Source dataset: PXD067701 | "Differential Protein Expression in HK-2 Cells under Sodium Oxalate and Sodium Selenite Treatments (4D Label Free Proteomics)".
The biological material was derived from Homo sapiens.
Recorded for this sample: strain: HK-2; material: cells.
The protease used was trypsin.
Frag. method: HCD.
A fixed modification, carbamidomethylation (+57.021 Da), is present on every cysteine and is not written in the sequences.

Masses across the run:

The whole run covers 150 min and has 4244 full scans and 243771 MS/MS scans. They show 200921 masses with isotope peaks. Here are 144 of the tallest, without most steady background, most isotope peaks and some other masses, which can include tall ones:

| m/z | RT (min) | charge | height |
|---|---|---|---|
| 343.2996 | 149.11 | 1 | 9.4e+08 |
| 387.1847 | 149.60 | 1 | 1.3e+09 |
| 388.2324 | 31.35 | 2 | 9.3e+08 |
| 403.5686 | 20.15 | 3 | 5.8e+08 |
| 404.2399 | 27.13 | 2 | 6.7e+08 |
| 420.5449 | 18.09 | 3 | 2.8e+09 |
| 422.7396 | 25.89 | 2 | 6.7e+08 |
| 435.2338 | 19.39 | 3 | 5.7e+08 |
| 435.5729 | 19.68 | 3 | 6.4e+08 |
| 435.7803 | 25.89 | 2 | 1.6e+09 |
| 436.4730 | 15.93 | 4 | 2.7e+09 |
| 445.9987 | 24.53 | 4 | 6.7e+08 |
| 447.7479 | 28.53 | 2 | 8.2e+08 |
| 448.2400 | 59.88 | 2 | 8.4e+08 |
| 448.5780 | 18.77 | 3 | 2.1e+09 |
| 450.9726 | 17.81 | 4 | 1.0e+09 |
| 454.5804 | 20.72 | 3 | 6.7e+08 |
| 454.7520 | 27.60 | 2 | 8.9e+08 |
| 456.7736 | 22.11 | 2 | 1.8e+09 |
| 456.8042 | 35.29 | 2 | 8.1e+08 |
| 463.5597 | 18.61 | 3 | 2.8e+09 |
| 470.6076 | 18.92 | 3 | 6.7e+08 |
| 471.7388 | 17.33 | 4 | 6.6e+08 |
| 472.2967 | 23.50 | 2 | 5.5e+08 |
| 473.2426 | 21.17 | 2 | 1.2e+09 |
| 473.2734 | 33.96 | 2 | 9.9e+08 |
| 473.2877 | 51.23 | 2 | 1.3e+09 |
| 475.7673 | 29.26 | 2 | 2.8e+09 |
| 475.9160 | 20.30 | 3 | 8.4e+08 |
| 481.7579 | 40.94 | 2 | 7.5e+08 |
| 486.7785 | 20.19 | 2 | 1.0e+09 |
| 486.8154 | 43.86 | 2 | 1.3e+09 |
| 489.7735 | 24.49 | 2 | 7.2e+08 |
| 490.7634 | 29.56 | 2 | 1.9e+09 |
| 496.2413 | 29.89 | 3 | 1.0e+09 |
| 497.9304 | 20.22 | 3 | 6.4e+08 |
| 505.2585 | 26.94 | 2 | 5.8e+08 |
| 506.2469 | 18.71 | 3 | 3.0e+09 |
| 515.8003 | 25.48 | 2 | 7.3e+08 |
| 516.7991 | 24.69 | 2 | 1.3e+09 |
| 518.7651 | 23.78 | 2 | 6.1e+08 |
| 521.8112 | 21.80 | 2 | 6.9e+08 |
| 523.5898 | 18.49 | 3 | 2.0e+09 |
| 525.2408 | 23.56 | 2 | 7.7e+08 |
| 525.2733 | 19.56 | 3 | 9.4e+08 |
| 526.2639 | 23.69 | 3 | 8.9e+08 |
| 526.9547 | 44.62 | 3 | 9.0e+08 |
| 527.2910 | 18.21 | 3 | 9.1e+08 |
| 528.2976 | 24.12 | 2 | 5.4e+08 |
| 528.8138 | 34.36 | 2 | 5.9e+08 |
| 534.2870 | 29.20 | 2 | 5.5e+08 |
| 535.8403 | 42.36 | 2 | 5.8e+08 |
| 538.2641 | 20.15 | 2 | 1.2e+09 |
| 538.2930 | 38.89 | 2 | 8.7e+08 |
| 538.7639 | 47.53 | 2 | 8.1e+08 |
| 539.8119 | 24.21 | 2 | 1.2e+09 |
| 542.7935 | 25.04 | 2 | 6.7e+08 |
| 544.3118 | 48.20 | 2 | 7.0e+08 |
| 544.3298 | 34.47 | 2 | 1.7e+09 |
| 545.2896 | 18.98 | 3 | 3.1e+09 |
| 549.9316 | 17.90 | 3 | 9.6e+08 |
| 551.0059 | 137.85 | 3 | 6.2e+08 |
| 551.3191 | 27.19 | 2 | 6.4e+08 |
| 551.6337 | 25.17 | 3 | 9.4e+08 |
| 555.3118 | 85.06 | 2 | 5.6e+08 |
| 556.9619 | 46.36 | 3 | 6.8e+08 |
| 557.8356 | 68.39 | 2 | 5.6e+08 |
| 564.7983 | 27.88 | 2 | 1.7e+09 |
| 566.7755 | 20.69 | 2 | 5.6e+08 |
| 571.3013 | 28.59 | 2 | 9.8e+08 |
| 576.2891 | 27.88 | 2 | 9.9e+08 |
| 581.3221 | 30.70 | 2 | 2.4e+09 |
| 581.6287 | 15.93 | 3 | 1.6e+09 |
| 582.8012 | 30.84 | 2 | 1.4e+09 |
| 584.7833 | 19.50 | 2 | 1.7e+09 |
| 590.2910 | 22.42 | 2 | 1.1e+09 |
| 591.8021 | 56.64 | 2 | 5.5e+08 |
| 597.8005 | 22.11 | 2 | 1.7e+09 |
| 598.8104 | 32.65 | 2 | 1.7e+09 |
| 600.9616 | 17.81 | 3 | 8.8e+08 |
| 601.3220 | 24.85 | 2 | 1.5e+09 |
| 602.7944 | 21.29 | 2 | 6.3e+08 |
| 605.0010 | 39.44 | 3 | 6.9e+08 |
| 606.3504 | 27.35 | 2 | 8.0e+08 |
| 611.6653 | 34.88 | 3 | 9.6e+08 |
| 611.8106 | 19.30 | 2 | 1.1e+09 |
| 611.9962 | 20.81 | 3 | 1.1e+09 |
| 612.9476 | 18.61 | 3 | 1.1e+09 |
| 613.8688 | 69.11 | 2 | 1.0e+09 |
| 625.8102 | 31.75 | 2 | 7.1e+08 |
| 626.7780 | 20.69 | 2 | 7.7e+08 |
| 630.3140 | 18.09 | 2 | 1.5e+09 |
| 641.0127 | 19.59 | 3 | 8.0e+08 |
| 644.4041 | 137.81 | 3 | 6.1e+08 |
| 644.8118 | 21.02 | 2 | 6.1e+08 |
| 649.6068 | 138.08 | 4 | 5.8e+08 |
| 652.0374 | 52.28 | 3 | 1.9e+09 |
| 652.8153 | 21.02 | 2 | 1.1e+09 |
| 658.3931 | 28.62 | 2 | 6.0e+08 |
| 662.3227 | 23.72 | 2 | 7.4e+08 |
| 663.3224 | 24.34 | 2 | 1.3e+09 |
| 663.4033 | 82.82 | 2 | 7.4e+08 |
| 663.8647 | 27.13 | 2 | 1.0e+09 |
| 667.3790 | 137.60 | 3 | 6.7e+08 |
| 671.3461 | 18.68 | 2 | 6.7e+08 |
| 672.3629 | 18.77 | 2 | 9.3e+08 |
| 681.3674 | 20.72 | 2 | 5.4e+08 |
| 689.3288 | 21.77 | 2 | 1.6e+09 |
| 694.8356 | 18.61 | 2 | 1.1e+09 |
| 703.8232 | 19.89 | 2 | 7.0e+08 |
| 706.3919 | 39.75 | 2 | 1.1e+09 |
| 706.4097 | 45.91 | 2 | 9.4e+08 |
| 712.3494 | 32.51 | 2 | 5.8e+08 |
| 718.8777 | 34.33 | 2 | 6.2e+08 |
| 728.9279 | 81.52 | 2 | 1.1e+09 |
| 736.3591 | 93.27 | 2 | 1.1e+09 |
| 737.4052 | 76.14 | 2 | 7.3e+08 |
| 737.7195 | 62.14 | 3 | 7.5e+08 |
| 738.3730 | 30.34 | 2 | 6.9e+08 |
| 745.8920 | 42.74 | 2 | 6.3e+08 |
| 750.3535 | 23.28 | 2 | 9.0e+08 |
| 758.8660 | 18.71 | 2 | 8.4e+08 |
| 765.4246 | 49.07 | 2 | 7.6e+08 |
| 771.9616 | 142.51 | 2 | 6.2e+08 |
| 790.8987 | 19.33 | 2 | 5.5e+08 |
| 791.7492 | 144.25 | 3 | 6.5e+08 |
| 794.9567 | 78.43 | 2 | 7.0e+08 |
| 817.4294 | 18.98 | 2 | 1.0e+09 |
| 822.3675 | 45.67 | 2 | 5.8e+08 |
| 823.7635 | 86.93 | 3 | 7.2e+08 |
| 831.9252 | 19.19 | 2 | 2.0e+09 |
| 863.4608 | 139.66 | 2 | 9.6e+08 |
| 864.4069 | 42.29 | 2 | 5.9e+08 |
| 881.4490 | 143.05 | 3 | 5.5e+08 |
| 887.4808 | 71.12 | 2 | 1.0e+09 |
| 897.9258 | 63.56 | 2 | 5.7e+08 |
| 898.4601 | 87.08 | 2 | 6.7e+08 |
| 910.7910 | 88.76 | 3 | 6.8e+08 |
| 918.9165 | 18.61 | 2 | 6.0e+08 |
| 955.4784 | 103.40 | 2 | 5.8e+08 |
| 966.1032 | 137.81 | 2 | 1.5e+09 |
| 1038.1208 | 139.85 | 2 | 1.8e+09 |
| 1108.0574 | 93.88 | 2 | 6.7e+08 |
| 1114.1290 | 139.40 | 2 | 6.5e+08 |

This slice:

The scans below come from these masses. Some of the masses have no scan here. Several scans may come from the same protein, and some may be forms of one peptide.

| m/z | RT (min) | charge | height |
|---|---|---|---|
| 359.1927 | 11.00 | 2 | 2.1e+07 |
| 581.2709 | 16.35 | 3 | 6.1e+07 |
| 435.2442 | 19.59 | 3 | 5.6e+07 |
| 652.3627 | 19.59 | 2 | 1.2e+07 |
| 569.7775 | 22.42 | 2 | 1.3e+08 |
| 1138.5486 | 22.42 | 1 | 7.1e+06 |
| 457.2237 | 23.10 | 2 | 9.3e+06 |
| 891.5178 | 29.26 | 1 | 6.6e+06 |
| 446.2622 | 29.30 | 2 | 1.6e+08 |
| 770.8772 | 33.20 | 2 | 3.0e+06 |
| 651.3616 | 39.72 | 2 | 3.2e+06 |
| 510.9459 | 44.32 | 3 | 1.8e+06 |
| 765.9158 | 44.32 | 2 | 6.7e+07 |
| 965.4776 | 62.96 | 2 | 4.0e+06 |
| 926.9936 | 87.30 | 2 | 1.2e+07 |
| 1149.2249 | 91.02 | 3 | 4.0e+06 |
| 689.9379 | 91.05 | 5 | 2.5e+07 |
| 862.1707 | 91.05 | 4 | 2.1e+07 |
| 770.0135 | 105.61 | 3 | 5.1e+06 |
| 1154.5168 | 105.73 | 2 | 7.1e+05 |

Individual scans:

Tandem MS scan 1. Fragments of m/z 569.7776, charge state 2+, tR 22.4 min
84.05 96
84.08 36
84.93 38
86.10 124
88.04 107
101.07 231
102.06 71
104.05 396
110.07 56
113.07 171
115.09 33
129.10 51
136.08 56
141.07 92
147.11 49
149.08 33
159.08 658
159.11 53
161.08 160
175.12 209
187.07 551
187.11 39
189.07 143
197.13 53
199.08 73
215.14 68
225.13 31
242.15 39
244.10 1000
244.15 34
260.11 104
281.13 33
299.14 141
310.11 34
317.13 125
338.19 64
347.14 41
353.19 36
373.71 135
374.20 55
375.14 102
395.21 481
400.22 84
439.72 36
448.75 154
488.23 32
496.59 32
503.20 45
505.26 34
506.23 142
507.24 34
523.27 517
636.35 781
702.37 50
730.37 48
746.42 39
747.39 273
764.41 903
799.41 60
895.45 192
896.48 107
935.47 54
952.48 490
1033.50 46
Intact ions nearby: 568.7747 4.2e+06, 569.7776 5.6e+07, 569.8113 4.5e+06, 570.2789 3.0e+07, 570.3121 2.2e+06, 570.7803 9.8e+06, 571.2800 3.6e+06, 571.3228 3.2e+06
Top hit: DAGMQLQGYR (99%)
Marked peaks:
84.05 96 imm Q-NH3
84.08 36 none
84.93 38 none
86.10 124 imm L/I
88.04 107 a1+
101.07 231 imm Q
102.06 71 none
104.05 396 imm M
110.07 56 none
113.07 171 none
115.09 33 none
129.10 51 none
136.08 56 imm Y
141.07 92 none
147.11 49 none
149.08 33 none
159.08 658 a2+
159.11 53 none
161.08 160 int(GM-CO)
175.12 209 y1+
187.07 551 b2+
187.11 39 none
189.07 143 int(GM)
197.13 53 none
199.08 73 none
215.14 68 none
225.13 31 none
242.15 39 int(QL)
244.10 1000 b3+
244.15 34 none
260.11 104 int(MQ)
281.13 33 none
299.14 141 none
310.11 34 none
317.13 125 int(GMQ)
338.19 64 y2+
347.14 41 none
353.19 36 none
373.71 135 none
374.20 55 none
375.14 102 none
395.21 481 y3+
400.22 84 none
439.72 36 y7-NH3++
448.75 154 none
488.23 32 none
496.59 32 none
503.20 45 b5+
505.26 34 y4-H2O+
506.23 142 none
507.24 34 none
523.27 517 y4+
636.35 781 y5+
702.37 50 none
730.37 48 none
746.42 39 none
747.39 273 y6-NH3+
764.41 903 y6+
799.41 60 none
895.45 192 y7+
896.48 107 none
935.47 54 none
952.48 490 y8+
1033.50 46 none

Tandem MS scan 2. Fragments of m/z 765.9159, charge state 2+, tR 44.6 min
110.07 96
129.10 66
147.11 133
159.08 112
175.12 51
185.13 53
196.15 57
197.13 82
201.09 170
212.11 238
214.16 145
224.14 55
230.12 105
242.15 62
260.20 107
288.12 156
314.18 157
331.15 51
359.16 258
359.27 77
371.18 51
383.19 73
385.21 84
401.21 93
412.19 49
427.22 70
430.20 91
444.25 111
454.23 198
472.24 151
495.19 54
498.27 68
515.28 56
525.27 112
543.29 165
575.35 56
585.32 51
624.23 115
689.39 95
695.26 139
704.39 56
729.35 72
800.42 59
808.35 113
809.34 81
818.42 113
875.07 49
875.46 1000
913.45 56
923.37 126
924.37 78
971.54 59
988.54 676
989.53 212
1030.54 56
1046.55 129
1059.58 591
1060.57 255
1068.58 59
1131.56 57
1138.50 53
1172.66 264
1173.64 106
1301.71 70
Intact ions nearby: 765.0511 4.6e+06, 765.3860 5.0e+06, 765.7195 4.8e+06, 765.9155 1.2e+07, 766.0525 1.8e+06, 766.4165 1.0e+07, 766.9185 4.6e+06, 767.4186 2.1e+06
Top hit: ASAELALGENSEVLK (99%)
Marked peaks:
110.07 96 none
129.10 66 y1-H2O+
147.11 133 y1+
159.08 112 b2+
175.12 51 none
185.13 53 int(LA)
196.15 57 none
197.13 82 none
201.09 170 int(AE)
212.11 238 b3-H2O+
214.16 145 none
224.14 55 none
230.12 105 b3+
242.15 62 int(ALG)
260.20 107 y2+
288.12 156 int(SAE)
314.18 157 none
331.15 51 none
359.16 258 b4+
359.27 77 y3+
371.18 51 none
383.19 73 none
385.21 84 none
401.21 93 y7-NH3++
412.19 49 none
427.22 70 none
430.20 91 int(NSEV)
444.25 111 a5+
454.23 198 b5-H2O+
472.24 151 b5+
495.19 54 none
498.27 68 none
515.28 56 none
525.27 112 b6-H2O+
543.29 165 b6+
575.35 56 y5+
585.32 51 none
624.23 115 none
689.39 95 y6+
695.26 139 none
704.39 56 none
729.35 72 none
800.42 59 y7-H2O+
808.35 113 none
809.34 81 none
818.42 113 y7+
875.07 49 none
875.46 1000 y8+
913.45 56 none
923.37 126 none
924.37 78 none
971.54 59 none
988.54 676 y9+
989.53 212 none
1030.54 56 none
1046.55 129 none
1059.58 591 y10+
1060.57 255 none
1068.58 59 none
1131.56 57 none
1138.50 53 none
1172.66 264 y11+
1173.64 106 none
1301.71 70 y12+

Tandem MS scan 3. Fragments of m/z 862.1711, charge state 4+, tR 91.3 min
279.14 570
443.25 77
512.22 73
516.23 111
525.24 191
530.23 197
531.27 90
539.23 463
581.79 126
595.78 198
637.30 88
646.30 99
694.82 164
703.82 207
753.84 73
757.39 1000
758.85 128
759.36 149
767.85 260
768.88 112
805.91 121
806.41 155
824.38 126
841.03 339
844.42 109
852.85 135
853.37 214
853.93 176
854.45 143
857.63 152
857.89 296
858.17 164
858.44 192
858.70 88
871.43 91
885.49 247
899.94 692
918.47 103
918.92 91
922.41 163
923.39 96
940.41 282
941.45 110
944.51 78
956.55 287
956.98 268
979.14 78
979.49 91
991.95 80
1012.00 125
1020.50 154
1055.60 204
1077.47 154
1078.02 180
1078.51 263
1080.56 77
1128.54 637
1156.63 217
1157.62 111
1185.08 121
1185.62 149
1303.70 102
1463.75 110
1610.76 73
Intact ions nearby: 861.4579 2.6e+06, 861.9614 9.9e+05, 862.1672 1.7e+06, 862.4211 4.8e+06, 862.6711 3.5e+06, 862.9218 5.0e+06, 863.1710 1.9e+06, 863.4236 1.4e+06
Top hit: EGSTHNWQHITDQIGMFCFTGLKPEQVER (99%)
Marked peaks:
279.14 570 none
443.25 77 y7++
512.22 73 b5+
516.23 111 none
525.24 191 none
530.23 197 b9-H2O++
531.27 90 none
539.23 463 b9++
581.79 126 none
595.78 198 b10++
637.30 88 b11-H2O++
646.30 99 b11++
694.82 164 b12-H2O++
703.82 207 b12++
753.84 73 none
757.39 1000 y6+
758.85 128 b13-H2O++
759.36 149 none
767.85 260 b13++
768.88 112 none
805.91 121 y13++
806.41 155 y13++ iso1
824.38 126 b14++
841.03 339 none
844.42 109 none
852.85 135 none
853.37 214 none
853.93 176 none
854.45 143 none
857.63 152 none
857.89 296 p-NH3++++
858.17 164 none
858.44 192 none
858.70 88 none
871.43 91 y14++
885.49 247 y7+
899.94 692 y15++
918.47 103 none
918.92 91 none
922.41 163 b8-H2O+
923.39 96 b8-NH3+
940.41 282 b8+
941.45 110 none
944.51 78 none
956.55 287 none
956.98 268 none
979.14 78 none
979.49 91 none
991.95 80 b17++
1012.00 125 y17-NH3++
1020.50 154 y17++
1055.60 204 y9+
1077.47 154 b9+
1078.02 180 y18++
1078.51 263 y18++ iso1
1080.56 77 none
1128.54 637 y19++
1156.63 217 y10+
1157.62 111 none
1185.08 121 y20++
1185.62 149 none
1303.70 102 y11+
1463.75 110 y12+
1610.76 73 none

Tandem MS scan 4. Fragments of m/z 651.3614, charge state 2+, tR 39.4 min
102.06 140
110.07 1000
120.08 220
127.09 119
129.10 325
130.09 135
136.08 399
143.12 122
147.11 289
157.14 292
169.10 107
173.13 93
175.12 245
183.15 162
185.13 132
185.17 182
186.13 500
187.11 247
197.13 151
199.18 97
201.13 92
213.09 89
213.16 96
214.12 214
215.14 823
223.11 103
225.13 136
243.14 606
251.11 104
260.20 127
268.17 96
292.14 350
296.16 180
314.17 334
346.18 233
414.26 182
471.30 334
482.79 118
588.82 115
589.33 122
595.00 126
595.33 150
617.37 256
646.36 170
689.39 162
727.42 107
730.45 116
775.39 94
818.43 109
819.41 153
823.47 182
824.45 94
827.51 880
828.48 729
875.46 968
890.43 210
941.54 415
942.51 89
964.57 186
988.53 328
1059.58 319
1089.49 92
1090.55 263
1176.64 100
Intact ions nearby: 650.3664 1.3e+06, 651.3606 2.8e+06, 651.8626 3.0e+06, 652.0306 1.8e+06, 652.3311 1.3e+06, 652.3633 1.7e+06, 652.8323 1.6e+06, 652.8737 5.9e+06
Compared with scan 2, the neutral mass is about 229.11 Da lighter. Recurring here: that scan's y1+, y2+, y6+, y7+, y8+, y9+ and y10+. Shifted by that mass: scan 2's b5+ to 243.14 (b2+ here), b6+ to 314.17 (b3+ here).
Top hit: ELALGENSEVLK (99%)
Marked peaks:
102.06 140 a1+
110.07 1000 none
120.08 220 none
127.09 119 none
129.10 325 y1-H2O+
130.09 135 y1-NH3+
136.08 399 none
143.12 122 none
147.11 289 y1+
157.14 292 none
169.10 107 none
173.13 93 none
175.12 245 none
183.15 162 none
185.13 132 none
185.17 182 none
186.13 500 none
187.11 247 none
197.13 151 none
199.18 97 none
201.13 92 none
213.09 89 none
213.16 96 none
214.12 214 none
215.14 823 a2+
223.11 103 none
225.13 136 b2-H2O+
243.14 606 b2+
251.11 104 none
260.20 127 y2+
268.17 96 none
292.14 350 none
296.16 180 b3-H2O+
314.17 334 b3+
346.18 233 none
414.26 182 none
471.30 334 none
482.79 118 none
588.82 115 none
589.33 122 none
595.00 126 none
595.33 150 none
617.37 256 none
646.36 170 none
689.39 162 y6+
727.42 107 none
730.45 116 none
775.39 94 none
818.43 109 y7+
819.41 153 none
823.47 182 none
824.45 94 none
827.51 880 none
828.48 729 none
875.46 968 y8+
890.43 210 none
941.54 415 none
942.51 89 none
964.57 186 none
988.53 328 y9+
1059.58 319 y10+
1089.49 92 none
1090.55 263 none
1176.64 100 none

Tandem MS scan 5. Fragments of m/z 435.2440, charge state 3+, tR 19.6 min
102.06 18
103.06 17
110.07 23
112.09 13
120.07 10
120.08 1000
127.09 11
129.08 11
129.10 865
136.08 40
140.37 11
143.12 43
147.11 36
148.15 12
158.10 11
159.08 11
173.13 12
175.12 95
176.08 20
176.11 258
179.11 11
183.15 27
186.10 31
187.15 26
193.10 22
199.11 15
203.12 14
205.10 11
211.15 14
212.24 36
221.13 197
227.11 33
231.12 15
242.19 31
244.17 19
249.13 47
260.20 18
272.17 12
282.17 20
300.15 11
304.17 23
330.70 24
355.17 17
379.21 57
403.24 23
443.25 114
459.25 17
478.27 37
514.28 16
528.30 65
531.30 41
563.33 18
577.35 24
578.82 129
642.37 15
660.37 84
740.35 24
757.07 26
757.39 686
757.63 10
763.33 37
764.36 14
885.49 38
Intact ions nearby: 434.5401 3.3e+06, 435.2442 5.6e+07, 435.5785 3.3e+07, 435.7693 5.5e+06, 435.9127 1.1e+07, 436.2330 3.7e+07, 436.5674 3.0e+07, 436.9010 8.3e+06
Against scan 3, this peptide measures about 2141.95 Da lighter. Recurring here: scan 3's y6+, y7+ and y7++.
Top hit: FTGLKPEQVER (99%)
Marked peaks:
102.06 18 imm E
103.06 17 none
110.07 23 none
112.09 13 imm R-NH3
120.07 10 none
120.08 1000 imm F
127.09 11 none
129.08 11 none
129.10 865 none
136.08 40 none
140.37 11 none
143.12 43 none
147.11 36 none
148.15 12 none
158.10 11 y1-NH3+
159.08 11 int(TG)
173.13 12 none
175.12 95 y1+
176.08 20 none
176.11 258 none
179.11 11 none
183.15 27 none
186.10 31 none
187.15 26 none
193.10 22 none
199.11 15 int(PE-CO)
203.12 14 none
205.10 11 none
211.15 14 none
212.24 36 none
221.13 197 a2+
227.11 33 int(PE)
231.12 15 b2-H2O+
242.19 31 int(LK)
244.17 19 none
249.13 47 b2+
260.20 18 none
272.17 12 int(TGL)
282.17 20 none
300.15 11 none
304.17 23 y2+
330.70 24 none
355.17 17 none
379.21 57 none
403.24 23 y3+
443.25 114 y7++
459.25 17 none
478.27 37 none
514.28 16 none
528.30 65 y9++
531.30 41 y4+
563.33 18 none
577.35 24 none
578.82 129 y10++
642.37 15 none
660.37 84 none
740.35 24 none
757.07 26 none
757.39 686 y6+
757.63 10 none
763.33 37 none
764.36 14 none
885.49 38 y7+

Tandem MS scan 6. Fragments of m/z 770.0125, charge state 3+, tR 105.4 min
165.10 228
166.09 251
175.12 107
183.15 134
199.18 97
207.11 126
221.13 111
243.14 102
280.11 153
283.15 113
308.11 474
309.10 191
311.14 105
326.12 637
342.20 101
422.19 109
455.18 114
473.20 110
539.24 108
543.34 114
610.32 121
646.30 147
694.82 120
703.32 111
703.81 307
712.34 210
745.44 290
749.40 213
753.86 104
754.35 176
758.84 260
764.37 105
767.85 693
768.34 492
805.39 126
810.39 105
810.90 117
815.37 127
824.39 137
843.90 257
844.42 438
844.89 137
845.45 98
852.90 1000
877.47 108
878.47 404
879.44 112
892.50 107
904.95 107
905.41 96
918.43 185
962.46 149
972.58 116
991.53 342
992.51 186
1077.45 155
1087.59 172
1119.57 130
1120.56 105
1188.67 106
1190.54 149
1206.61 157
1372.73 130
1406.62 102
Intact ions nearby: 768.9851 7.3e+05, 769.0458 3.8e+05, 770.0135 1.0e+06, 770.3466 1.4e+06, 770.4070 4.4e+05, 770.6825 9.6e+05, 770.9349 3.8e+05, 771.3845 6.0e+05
Against scan 3, this peptide measures about 1137.64 Da lighter. Recurring here: that scan's b9+, b9++, b11++, b12++, b13++ and b14++. Shifted by that mass: that scan's y12+ to 326.12 (y2+ here).
Top hit: EGSTHNWQHITDQIGMFCF (99%)
Marked peaks:
165.10 228 none
166.09 251 y1+
175.12 107 none
183.15 134 none
199.18 97 none
207.11 126 none
221.13 111 none
243.14 102 none
280.11 153 none
283.15 113 none
308.11 474 y2-H2O+
309.10 191 none
311.14 105 none
326.12 637 y2+
342.20 101 none
422.19 109 none
455.18 114 y3-H2O+
473.20 110 y3+
539.24 108 b9++
543.34 114 none
610.32 121 none
646.30 147 b11++
694.82 120 b12-H2O++
703.32 111 none
703.81 307 b12++
712.34 210 none
745.44 290 none
749.40 213 none
753.86 104 none
754.35 176 none
758.84 260 b13-H2O++
764.37 105 none
767.85 693 b13++
768.34 492 none
805.39 126 none
810.39 105 none
810.90 117 none
815.37 127 b14-H2O++
824.39 137 b14++
843.90 257 b15-H2O++
844.42 438 none
844.89 137 none
845.45 98 none
852.90 1000 b15++
877.47 108 none
878.47 404 none
879.44 112 none
892.50 107 none
904.95 107 none
905.41 96 none
918.43 185 b16++
962.46 149 none
972.58 116 none
991.53 342 none
992.51 186 none
1077.45 155 b9+
1087.59 172 none
1119.57 130 none
1120.56 105 none
1188.67 106 none
1190.54 149 b10+
1206.61 157 none
1372.73 130 none
1406.62 102 b12+

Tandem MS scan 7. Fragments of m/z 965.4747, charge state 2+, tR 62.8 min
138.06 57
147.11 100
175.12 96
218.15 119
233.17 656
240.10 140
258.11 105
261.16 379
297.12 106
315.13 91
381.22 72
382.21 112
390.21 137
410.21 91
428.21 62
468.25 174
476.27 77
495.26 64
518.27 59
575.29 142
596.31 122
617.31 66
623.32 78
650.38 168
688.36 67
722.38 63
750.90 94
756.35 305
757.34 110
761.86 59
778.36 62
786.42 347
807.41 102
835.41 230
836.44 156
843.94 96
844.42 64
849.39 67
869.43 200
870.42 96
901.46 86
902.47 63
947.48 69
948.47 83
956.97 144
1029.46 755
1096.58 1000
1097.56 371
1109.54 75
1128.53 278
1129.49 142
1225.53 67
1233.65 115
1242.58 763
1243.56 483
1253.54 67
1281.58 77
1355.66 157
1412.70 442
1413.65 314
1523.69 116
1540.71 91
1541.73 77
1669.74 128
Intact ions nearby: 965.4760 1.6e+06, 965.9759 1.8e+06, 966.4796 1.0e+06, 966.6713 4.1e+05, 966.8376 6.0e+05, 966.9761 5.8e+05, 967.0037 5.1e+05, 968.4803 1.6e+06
Top hit: FIEQGINVCLCQSYAK (99%)
Marked peaks:
138.06 57 none
147.11 100 y1+
175.12 96 none
218.15 119 y2+
233.17 656 a2+
240.10 140 none
258.11 105 int(EQ)
261.16 379 b2+
297.12 106 none
315.13 91 int(EQG)
381.22 72 y3+
382.21 112 none
390.21 137 b3+
410.21 91 none
428.21 62 none
468.25 174 y4+
476.27 77 none
495.26 64 none
518.27 59 b4+
575.29 142 b5+
596.31 122 y5+
617.31 66 none
623.32 78 none
650.38 168 none
688.36 67 b6+
722.38 63 none
750.90 94 none
756.35 305 y6+
757.34 110 none
761.86 59 y13-H2O++
778.36 62 none
786.42 347 none
807.41 102 none
835.41 230 y14++
836.44 156 none
843.94 96 none
844.42 64 none
849.39 67 none
869.43 200 y7+
870.42 96 none
901.46 86 none
902.47 63 none
947.48 69 none
948.47 83 none
956.97 144 p-NH3++
1029.46 755 y8+
1096.58 1000 none
1097.56 371 none
1109.54 75 none
1128.53 278 y9+
1129.49 142 none
1225.53 67 y10-NH3+
1233.65 115 none
1242.58 763 y10+
1243.56 483 none
1253.54 67 none
1281.58 77 none
1355.66 157 y11+
1412.70 442 y12+
1413.65 314 none
1523.69 116 none
1540.71 91 none
1541.73 77 none
1669.74 128 none

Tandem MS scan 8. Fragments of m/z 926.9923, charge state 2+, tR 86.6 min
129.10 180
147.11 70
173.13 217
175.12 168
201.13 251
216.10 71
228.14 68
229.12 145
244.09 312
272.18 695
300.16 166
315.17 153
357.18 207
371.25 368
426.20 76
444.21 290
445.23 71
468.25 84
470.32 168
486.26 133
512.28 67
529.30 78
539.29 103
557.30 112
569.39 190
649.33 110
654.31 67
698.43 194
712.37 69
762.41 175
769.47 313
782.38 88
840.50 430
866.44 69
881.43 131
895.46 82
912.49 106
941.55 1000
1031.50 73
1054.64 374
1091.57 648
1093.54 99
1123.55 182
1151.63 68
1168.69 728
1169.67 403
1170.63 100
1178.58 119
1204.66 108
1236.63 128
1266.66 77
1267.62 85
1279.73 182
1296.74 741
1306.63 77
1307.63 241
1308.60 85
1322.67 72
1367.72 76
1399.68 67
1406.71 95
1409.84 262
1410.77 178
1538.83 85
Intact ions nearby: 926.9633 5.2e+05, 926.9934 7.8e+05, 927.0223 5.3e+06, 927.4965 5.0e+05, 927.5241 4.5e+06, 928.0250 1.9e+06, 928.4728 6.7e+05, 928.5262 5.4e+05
Top hit: LDKEYLPIGGLAEFCK (90%)
Marked peaks:
129.10 180 y1-H2O+
147.11 70 y1+
173.13 217 none
175.12 168 none
201.13 251 a2+
216.10 71 none
228.14 68 none
229.12 145 b2+
244.09 312 none
272.18 695 none
300.16 166 none
315.17 153 none
357.18 207 none
371.25 368 none
426.20 76 none
444.21 290 none
445.23 71 none
468.25 84 b4-H2O+
470.32 168 none
486.26 133 b4+
512.28 67 none
529.30 78 none
539.29 103 none
557.30 112 none
569.39 190 none
649.33 110 b5+
654.31 67 none
698.43 194 none
712.37 69 none
762.41 175 b6+
769.47 313 none
782.38 88 none
840.50 430 none
866.44 69 none
881.43 131 y8+
895.46 82 none
912.49 106 none
941.55 1000 none
1031.50 73 none
1054.64 374 none
1091.57 648 y10+
1093.54 99 none
1123.55 182 none
1151.63 68 none
1168.69 728 none
1169.67 403 none
1170.63 100 none
1178.58 119 none
1204.66 108 y11+
1236.63 128 none
1266.66 77 none
1267.62 85 none
1279.73 182 none
1296.74 741 none
1306.63 77 none
1307.63 241 none
1308.60 85 none
1322.67 72 none
1367.72 76 y12+
1399.68 67 none
1406.71 95 none
1409.84 262 none
1410.77 178 none
1538.83 85 none

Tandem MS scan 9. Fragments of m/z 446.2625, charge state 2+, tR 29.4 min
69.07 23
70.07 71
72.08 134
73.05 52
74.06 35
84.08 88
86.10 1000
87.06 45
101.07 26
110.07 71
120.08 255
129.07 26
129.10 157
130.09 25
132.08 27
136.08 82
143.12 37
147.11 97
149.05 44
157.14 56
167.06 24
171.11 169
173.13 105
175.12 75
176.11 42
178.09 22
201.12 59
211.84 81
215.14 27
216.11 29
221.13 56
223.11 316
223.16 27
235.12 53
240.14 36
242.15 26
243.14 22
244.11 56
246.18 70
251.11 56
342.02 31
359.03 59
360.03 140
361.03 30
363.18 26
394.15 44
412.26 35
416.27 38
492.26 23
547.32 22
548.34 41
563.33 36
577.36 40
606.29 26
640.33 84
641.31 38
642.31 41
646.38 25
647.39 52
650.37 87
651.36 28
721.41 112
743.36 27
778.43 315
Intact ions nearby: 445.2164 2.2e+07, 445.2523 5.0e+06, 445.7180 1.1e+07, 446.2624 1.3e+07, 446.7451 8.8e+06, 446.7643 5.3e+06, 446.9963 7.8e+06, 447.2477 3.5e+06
Top hit: IGASFLQR (99%)
Marked peaks:
69.07 23 none
70.07 71 none
72.08 134 none
73.05 52 none
74.06 35 none
84.08 88 none
86.10 1000 imm L/I
87.06 45 none
101.07 26 imm Q
110.07 71 none
120.08 255 imm F
129.07 26 int(GA)
129.10 157 none
130.09 25 none
132.08 27 none
136.08 82 none
143.12 37 a2+
147.11 97 none
149.05 44 none
157.14 56 none
167.06 24 none
171.11 169 b2+
173.13 105 none
175.12 75 y1+
176.11 42 none
178.09 22 none
201.12 59 none
211.84 81 none
215.14 27 none
216.11 29 none
221.13 56 none
223.11 316 none
223.16 27 none
235.12 53 none
240.14 36 none
242.15 26 b3+
243.14 22 none
244.11 56 none
246.18 70 none
251.11 56 none
342.02 31 none
359.03 59 none
360.03 140 none
361.03 30 none
363.18 26 none
394.15 44 none
412.26 35 none
416.27 38 y3+
492.26 23 none
547.32 22 none
548.34 41 none
563.33 36 y4+
577.36 40 none
606.29 26 none
640.33 84 none
641.31 38 none
642.31 41 none
646.38 25 none
647.39 52 none
650.37 87 y5+
651.36 28 none
721.41 112 y6+
743.36 27 none
778.43 315 y7+

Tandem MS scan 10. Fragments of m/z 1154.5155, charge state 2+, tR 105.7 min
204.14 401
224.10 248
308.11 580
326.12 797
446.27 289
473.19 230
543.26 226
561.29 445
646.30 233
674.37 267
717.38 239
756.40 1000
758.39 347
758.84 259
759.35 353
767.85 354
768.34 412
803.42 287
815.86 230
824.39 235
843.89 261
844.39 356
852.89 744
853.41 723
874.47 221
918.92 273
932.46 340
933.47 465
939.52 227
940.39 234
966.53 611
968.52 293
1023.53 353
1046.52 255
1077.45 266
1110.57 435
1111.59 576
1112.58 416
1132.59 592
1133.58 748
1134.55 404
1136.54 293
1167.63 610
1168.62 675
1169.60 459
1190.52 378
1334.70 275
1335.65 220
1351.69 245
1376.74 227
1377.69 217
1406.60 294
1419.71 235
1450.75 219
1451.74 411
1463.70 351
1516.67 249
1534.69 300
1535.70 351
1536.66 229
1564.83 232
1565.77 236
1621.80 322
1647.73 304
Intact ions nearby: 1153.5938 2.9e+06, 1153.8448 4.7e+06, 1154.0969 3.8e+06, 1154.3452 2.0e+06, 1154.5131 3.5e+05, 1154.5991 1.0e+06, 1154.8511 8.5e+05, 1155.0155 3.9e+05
The same neutral mass as scan 6, at another charge and at about the same time. Shared peaks include scan 6's b9+, b10+, b11++, b12+, b13++, b14++, b15++ and y2+.
Top hit: EGSTHNWQHITDQIGMFCF (99%)
Marked peaks:
204.14 401 none
224.10 248 none
308.11 580 none
326.12 797 y2+
446.27 289 none
473.19 230 y3+
543.26 226 none
561.29 445 none
646.30 233 b11++
674.37 267 none
717.38 239 none
756.40 1000 none
758.39 347 none
758.84 259 b13-H2O++
759.35 353 b13-H2O++ iso1
767.85 354 b13++
768.34 412 b13++ iso1
803.42 287 none
815.86 230 b14-NH3++
824.39 235 b14++
843.89 261 b15-H2O++
844.39 356 b15-NH3++
852.89 744 b15++
853.41 723 none
874.47 221 none
918.92 273 none
932.46 340 none
933.47 465 none
939.52 227 none
940.39 234 b8+
966.53 611 none
968.52 293 none
1023.53 353 none
1046.52 255 none
1077.45 266 b9+
1110.57 435 none
1111.59 576 none
1112.58 416 none
1132.59 592 none
1133.58 748 none
1134.55 404 none
1136.54 293 none
1167.63 610 none
1168.62 675 none
1169.60 459 none
1190.52 378 b10+
1334.70 275 none
1335.65 220 none
1351.69 245 none
1376.74 227 none
1377.69 217 none
1406.60 294 b12+
1419.71 235 none
1450.75 219 none
1451.74 411 none
1463.70 351 none
1516.67 249 b13-H2O+
1534.69 300 b13+
1535.70 351 b13+ iso1
1536.66 229 none
1564.83 232 none
1565.77 236 none
1621.80 322 none
1647.73 304 b14+

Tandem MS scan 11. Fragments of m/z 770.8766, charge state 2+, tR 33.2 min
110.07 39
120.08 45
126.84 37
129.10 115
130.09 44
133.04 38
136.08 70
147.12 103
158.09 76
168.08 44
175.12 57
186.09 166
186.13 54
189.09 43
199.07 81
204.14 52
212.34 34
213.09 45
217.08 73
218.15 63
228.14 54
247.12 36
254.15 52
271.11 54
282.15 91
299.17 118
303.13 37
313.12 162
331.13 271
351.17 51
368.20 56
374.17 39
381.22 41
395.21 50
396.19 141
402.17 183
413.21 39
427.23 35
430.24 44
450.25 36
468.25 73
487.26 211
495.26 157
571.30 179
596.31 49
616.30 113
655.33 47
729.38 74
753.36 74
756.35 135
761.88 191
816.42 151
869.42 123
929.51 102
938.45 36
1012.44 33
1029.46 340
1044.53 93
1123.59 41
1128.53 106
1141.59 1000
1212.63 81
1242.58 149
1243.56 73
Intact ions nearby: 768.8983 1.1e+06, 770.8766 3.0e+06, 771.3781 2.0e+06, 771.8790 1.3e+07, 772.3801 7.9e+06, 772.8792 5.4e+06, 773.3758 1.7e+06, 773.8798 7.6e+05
Compared with scan 7, the neutral mass is about 389.20 Da lighter. Shared peaks include scan 7's y3+, y4+, y5+, y6+, y7+, y8+, y9+ and y10+. Moved by the same mass: that scan's b5+ to 186.09 (b2+ here), b6+ to 299.17 (b3+ here).
Top hit: QGINVCLCQSYAK (99%)
Marked peaks:
110.07 39 none
120.08 45 none
126.84 37 none
129.10 115 y1-H2O+
130.09 44 y1-NH3+
133.04 38 imm C(cam)
136.08 70 imm Y
147.12 103 y1+
158.09 76 a2+
168.08 44 b2-H2O+
175.12 57 none
186.09 166 b2+
186.13 54 none
189.09 43 none
199.07 81 none
204.14 52 none
212.34 34 none
213.09 45 none
217.08 73 none
218.15 63 y2+
228.14 54 none
247.12 36 none
254.15 52 none
271.11 54 none
282.15 91 b3-NH3+
299.17 118 b3+
303.13 37 none
313.12 162 none
331.13 271 none
351.17 51 none
368.20 56 none
374.17 39 none
381.22 41 y3+
395.21 50 b4-H2O+
396.19 141 b4-NH3+
402.17 183 none
413.21 39 b4+
427.23 35 none
430.24 44 none
450.25 36 none
468.25 73 y4+
487.26 211 none
495.26 157 b5-NH3+
571.30 179 none
596.31 49 y5+
616.30 113 none
655.33 47 none
729.38 74 none
753.36 74 none
756.35 135 y6+
761.88 191 p-H2O++
816.42 151 none
869.42 123 y7+
929.51 102 none
938.45 36 none
1012.44 33 y8-NH3+
1029.46 340 y8+
1044.53 93 none
1123.59 41 none
1128.53 106 y9+
1141.59 1000 none
1212.63 81 none
1242.58 149 y10+
1243.56 73 none

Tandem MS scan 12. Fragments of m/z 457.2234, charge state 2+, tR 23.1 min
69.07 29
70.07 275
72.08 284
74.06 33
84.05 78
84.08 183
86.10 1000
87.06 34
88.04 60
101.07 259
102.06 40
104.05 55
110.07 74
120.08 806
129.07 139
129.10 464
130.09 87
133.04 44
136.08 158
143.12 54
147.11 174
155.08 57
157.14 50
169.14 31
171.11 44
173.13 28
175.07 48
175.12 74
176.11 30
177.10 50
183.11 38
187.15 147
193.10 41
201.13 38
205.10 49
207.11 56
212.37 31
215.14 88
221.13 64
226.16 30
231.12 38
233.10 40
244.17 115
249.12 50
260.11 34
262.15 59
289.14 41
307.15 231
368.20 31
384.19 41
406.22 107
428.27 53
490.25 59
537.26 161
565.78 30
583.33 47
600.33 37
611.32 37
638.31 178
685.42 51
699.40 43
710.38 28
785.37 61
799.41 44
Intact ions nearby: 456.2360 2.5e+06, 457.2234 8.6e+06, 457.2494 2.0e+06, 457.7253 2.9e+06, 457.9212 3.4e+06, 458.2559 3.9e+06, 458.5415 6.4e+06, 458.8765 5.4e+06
Top hit: GAFTMVCK (99%)
Marked peaks:
69.07 29 none
70.07 275 none
72.08 284 imm V
74.06 33 imm T
84.05 78 none
84.08 183 imm K-NH3
86.10 1000 none
87.06 34 none
88.04 60 none
101.07 259 a2+
102.06 40 none
104.05 55 imm M
110.07 74 none
120.08 806 imm F
129.07 139 b2+
129.10 464 y1-H2O+
130.09 87 y1-NH3+
133.04 44 imm C(cam)
136.08 158 none
143.12 54 none
147.11 174 y1+
155.08 57 none
157.14 50 none
169.14 31 none
171.11 44 none
173.13 28 none
175.07 48 none
175.12 74 none
176.11 30 none
177.10 50 none
183.11 38 none
187.15 147 none
193.10 41 none
201.13 38 none
205.10 49 none
207.11 56 none
212.37 31 none
215.14 88 none
221.13 64 none
226.16 30 none
231.12 38 none
233.10 40 none
244.17 115 none
249.12 50 none
260.11 34 none
262.15 59 none
289.14 41 y2-H2O+
307.15 231 y2+
368.20 31 none
384.19 41 y6-H2O++
406.22 107 y3+
428.27 53 none
490.25 59 none
537.26 161 y4+
565.78 30 none
583.33 47 none
600.33 37 none
611.32 37 none
638.31 178 y5+
685.42 51 none
699.40 43 none
710.38 28 none
785.37 61 y6+
799.41 44 none

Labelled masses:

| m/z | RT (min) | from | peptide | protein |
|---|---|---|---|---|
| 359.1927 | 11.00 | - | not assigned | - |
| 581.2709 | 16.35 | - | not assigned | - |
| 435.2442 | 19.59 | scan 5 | FTGLKPEQVER | GOT2 |
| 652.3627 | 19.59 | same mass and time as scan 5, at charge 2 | FTGLKPEQVER | GOT2 |
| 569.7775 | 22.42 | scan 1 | DAGMQLQGYR | GOT2 |
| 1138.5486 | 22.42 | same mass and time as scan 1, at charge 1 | DAGMQLQGYR | GOT2 |
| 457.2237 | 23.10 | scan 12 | GAFTMVCK | GOT2 |
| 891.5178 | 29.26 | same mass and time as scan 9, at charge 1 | IGASFLQR | GOT2 |
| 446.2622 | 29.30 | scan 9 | IGASFLQR | GOT2 |
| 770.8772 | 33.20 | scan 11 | QGINVCLCQSYAK | GOT2 |
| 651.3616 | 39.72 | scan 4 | ELALGENSEVLK | GOT2 |
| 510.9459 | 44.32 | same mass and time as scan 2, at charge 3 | ASAELALGENSEVLK | GOT2 |
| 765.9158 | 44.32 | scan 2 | ASAELALGENSEVLK | GOT2 |
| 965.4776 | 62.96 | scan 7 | FIEQGINVCLCQSYAK | GOT2 |
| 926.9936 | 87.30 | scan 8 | LDKEYLPIGGLAEFCK | GOT2 |
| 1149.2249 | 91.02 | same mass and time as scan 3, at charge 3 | EGSTHNWQHITDQIGMFCFTGLKPEQVER | GOT2 |
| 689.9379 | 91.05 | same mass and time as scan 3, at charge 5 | EGSTHNWQHITDQIGMFCFTGLKPEQVER | GOT2 |
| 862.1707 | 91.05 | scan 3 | EGSTHNWQHITDQIGMFCFTGLKPEQVER | GOT2 |
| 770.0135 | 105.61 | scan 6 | EGSTHNWQHITDQIGMFCF | GOT2 |
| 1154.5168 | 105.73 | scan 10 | EGSTHNWQHITDQIGMFCF | GOT2 |

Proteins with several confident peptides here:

- Scans 1, 2, 3, 4, 5, 6, 7, 8, 9, 10, 11 and 12: 11 peptides of Aspartate aminotransferase, mitochondrial (GOT2, P00505). These scans cover residues 92-122, 140-147, 171-180, 264-279, 289-296 and 365-393 of its 430 residues.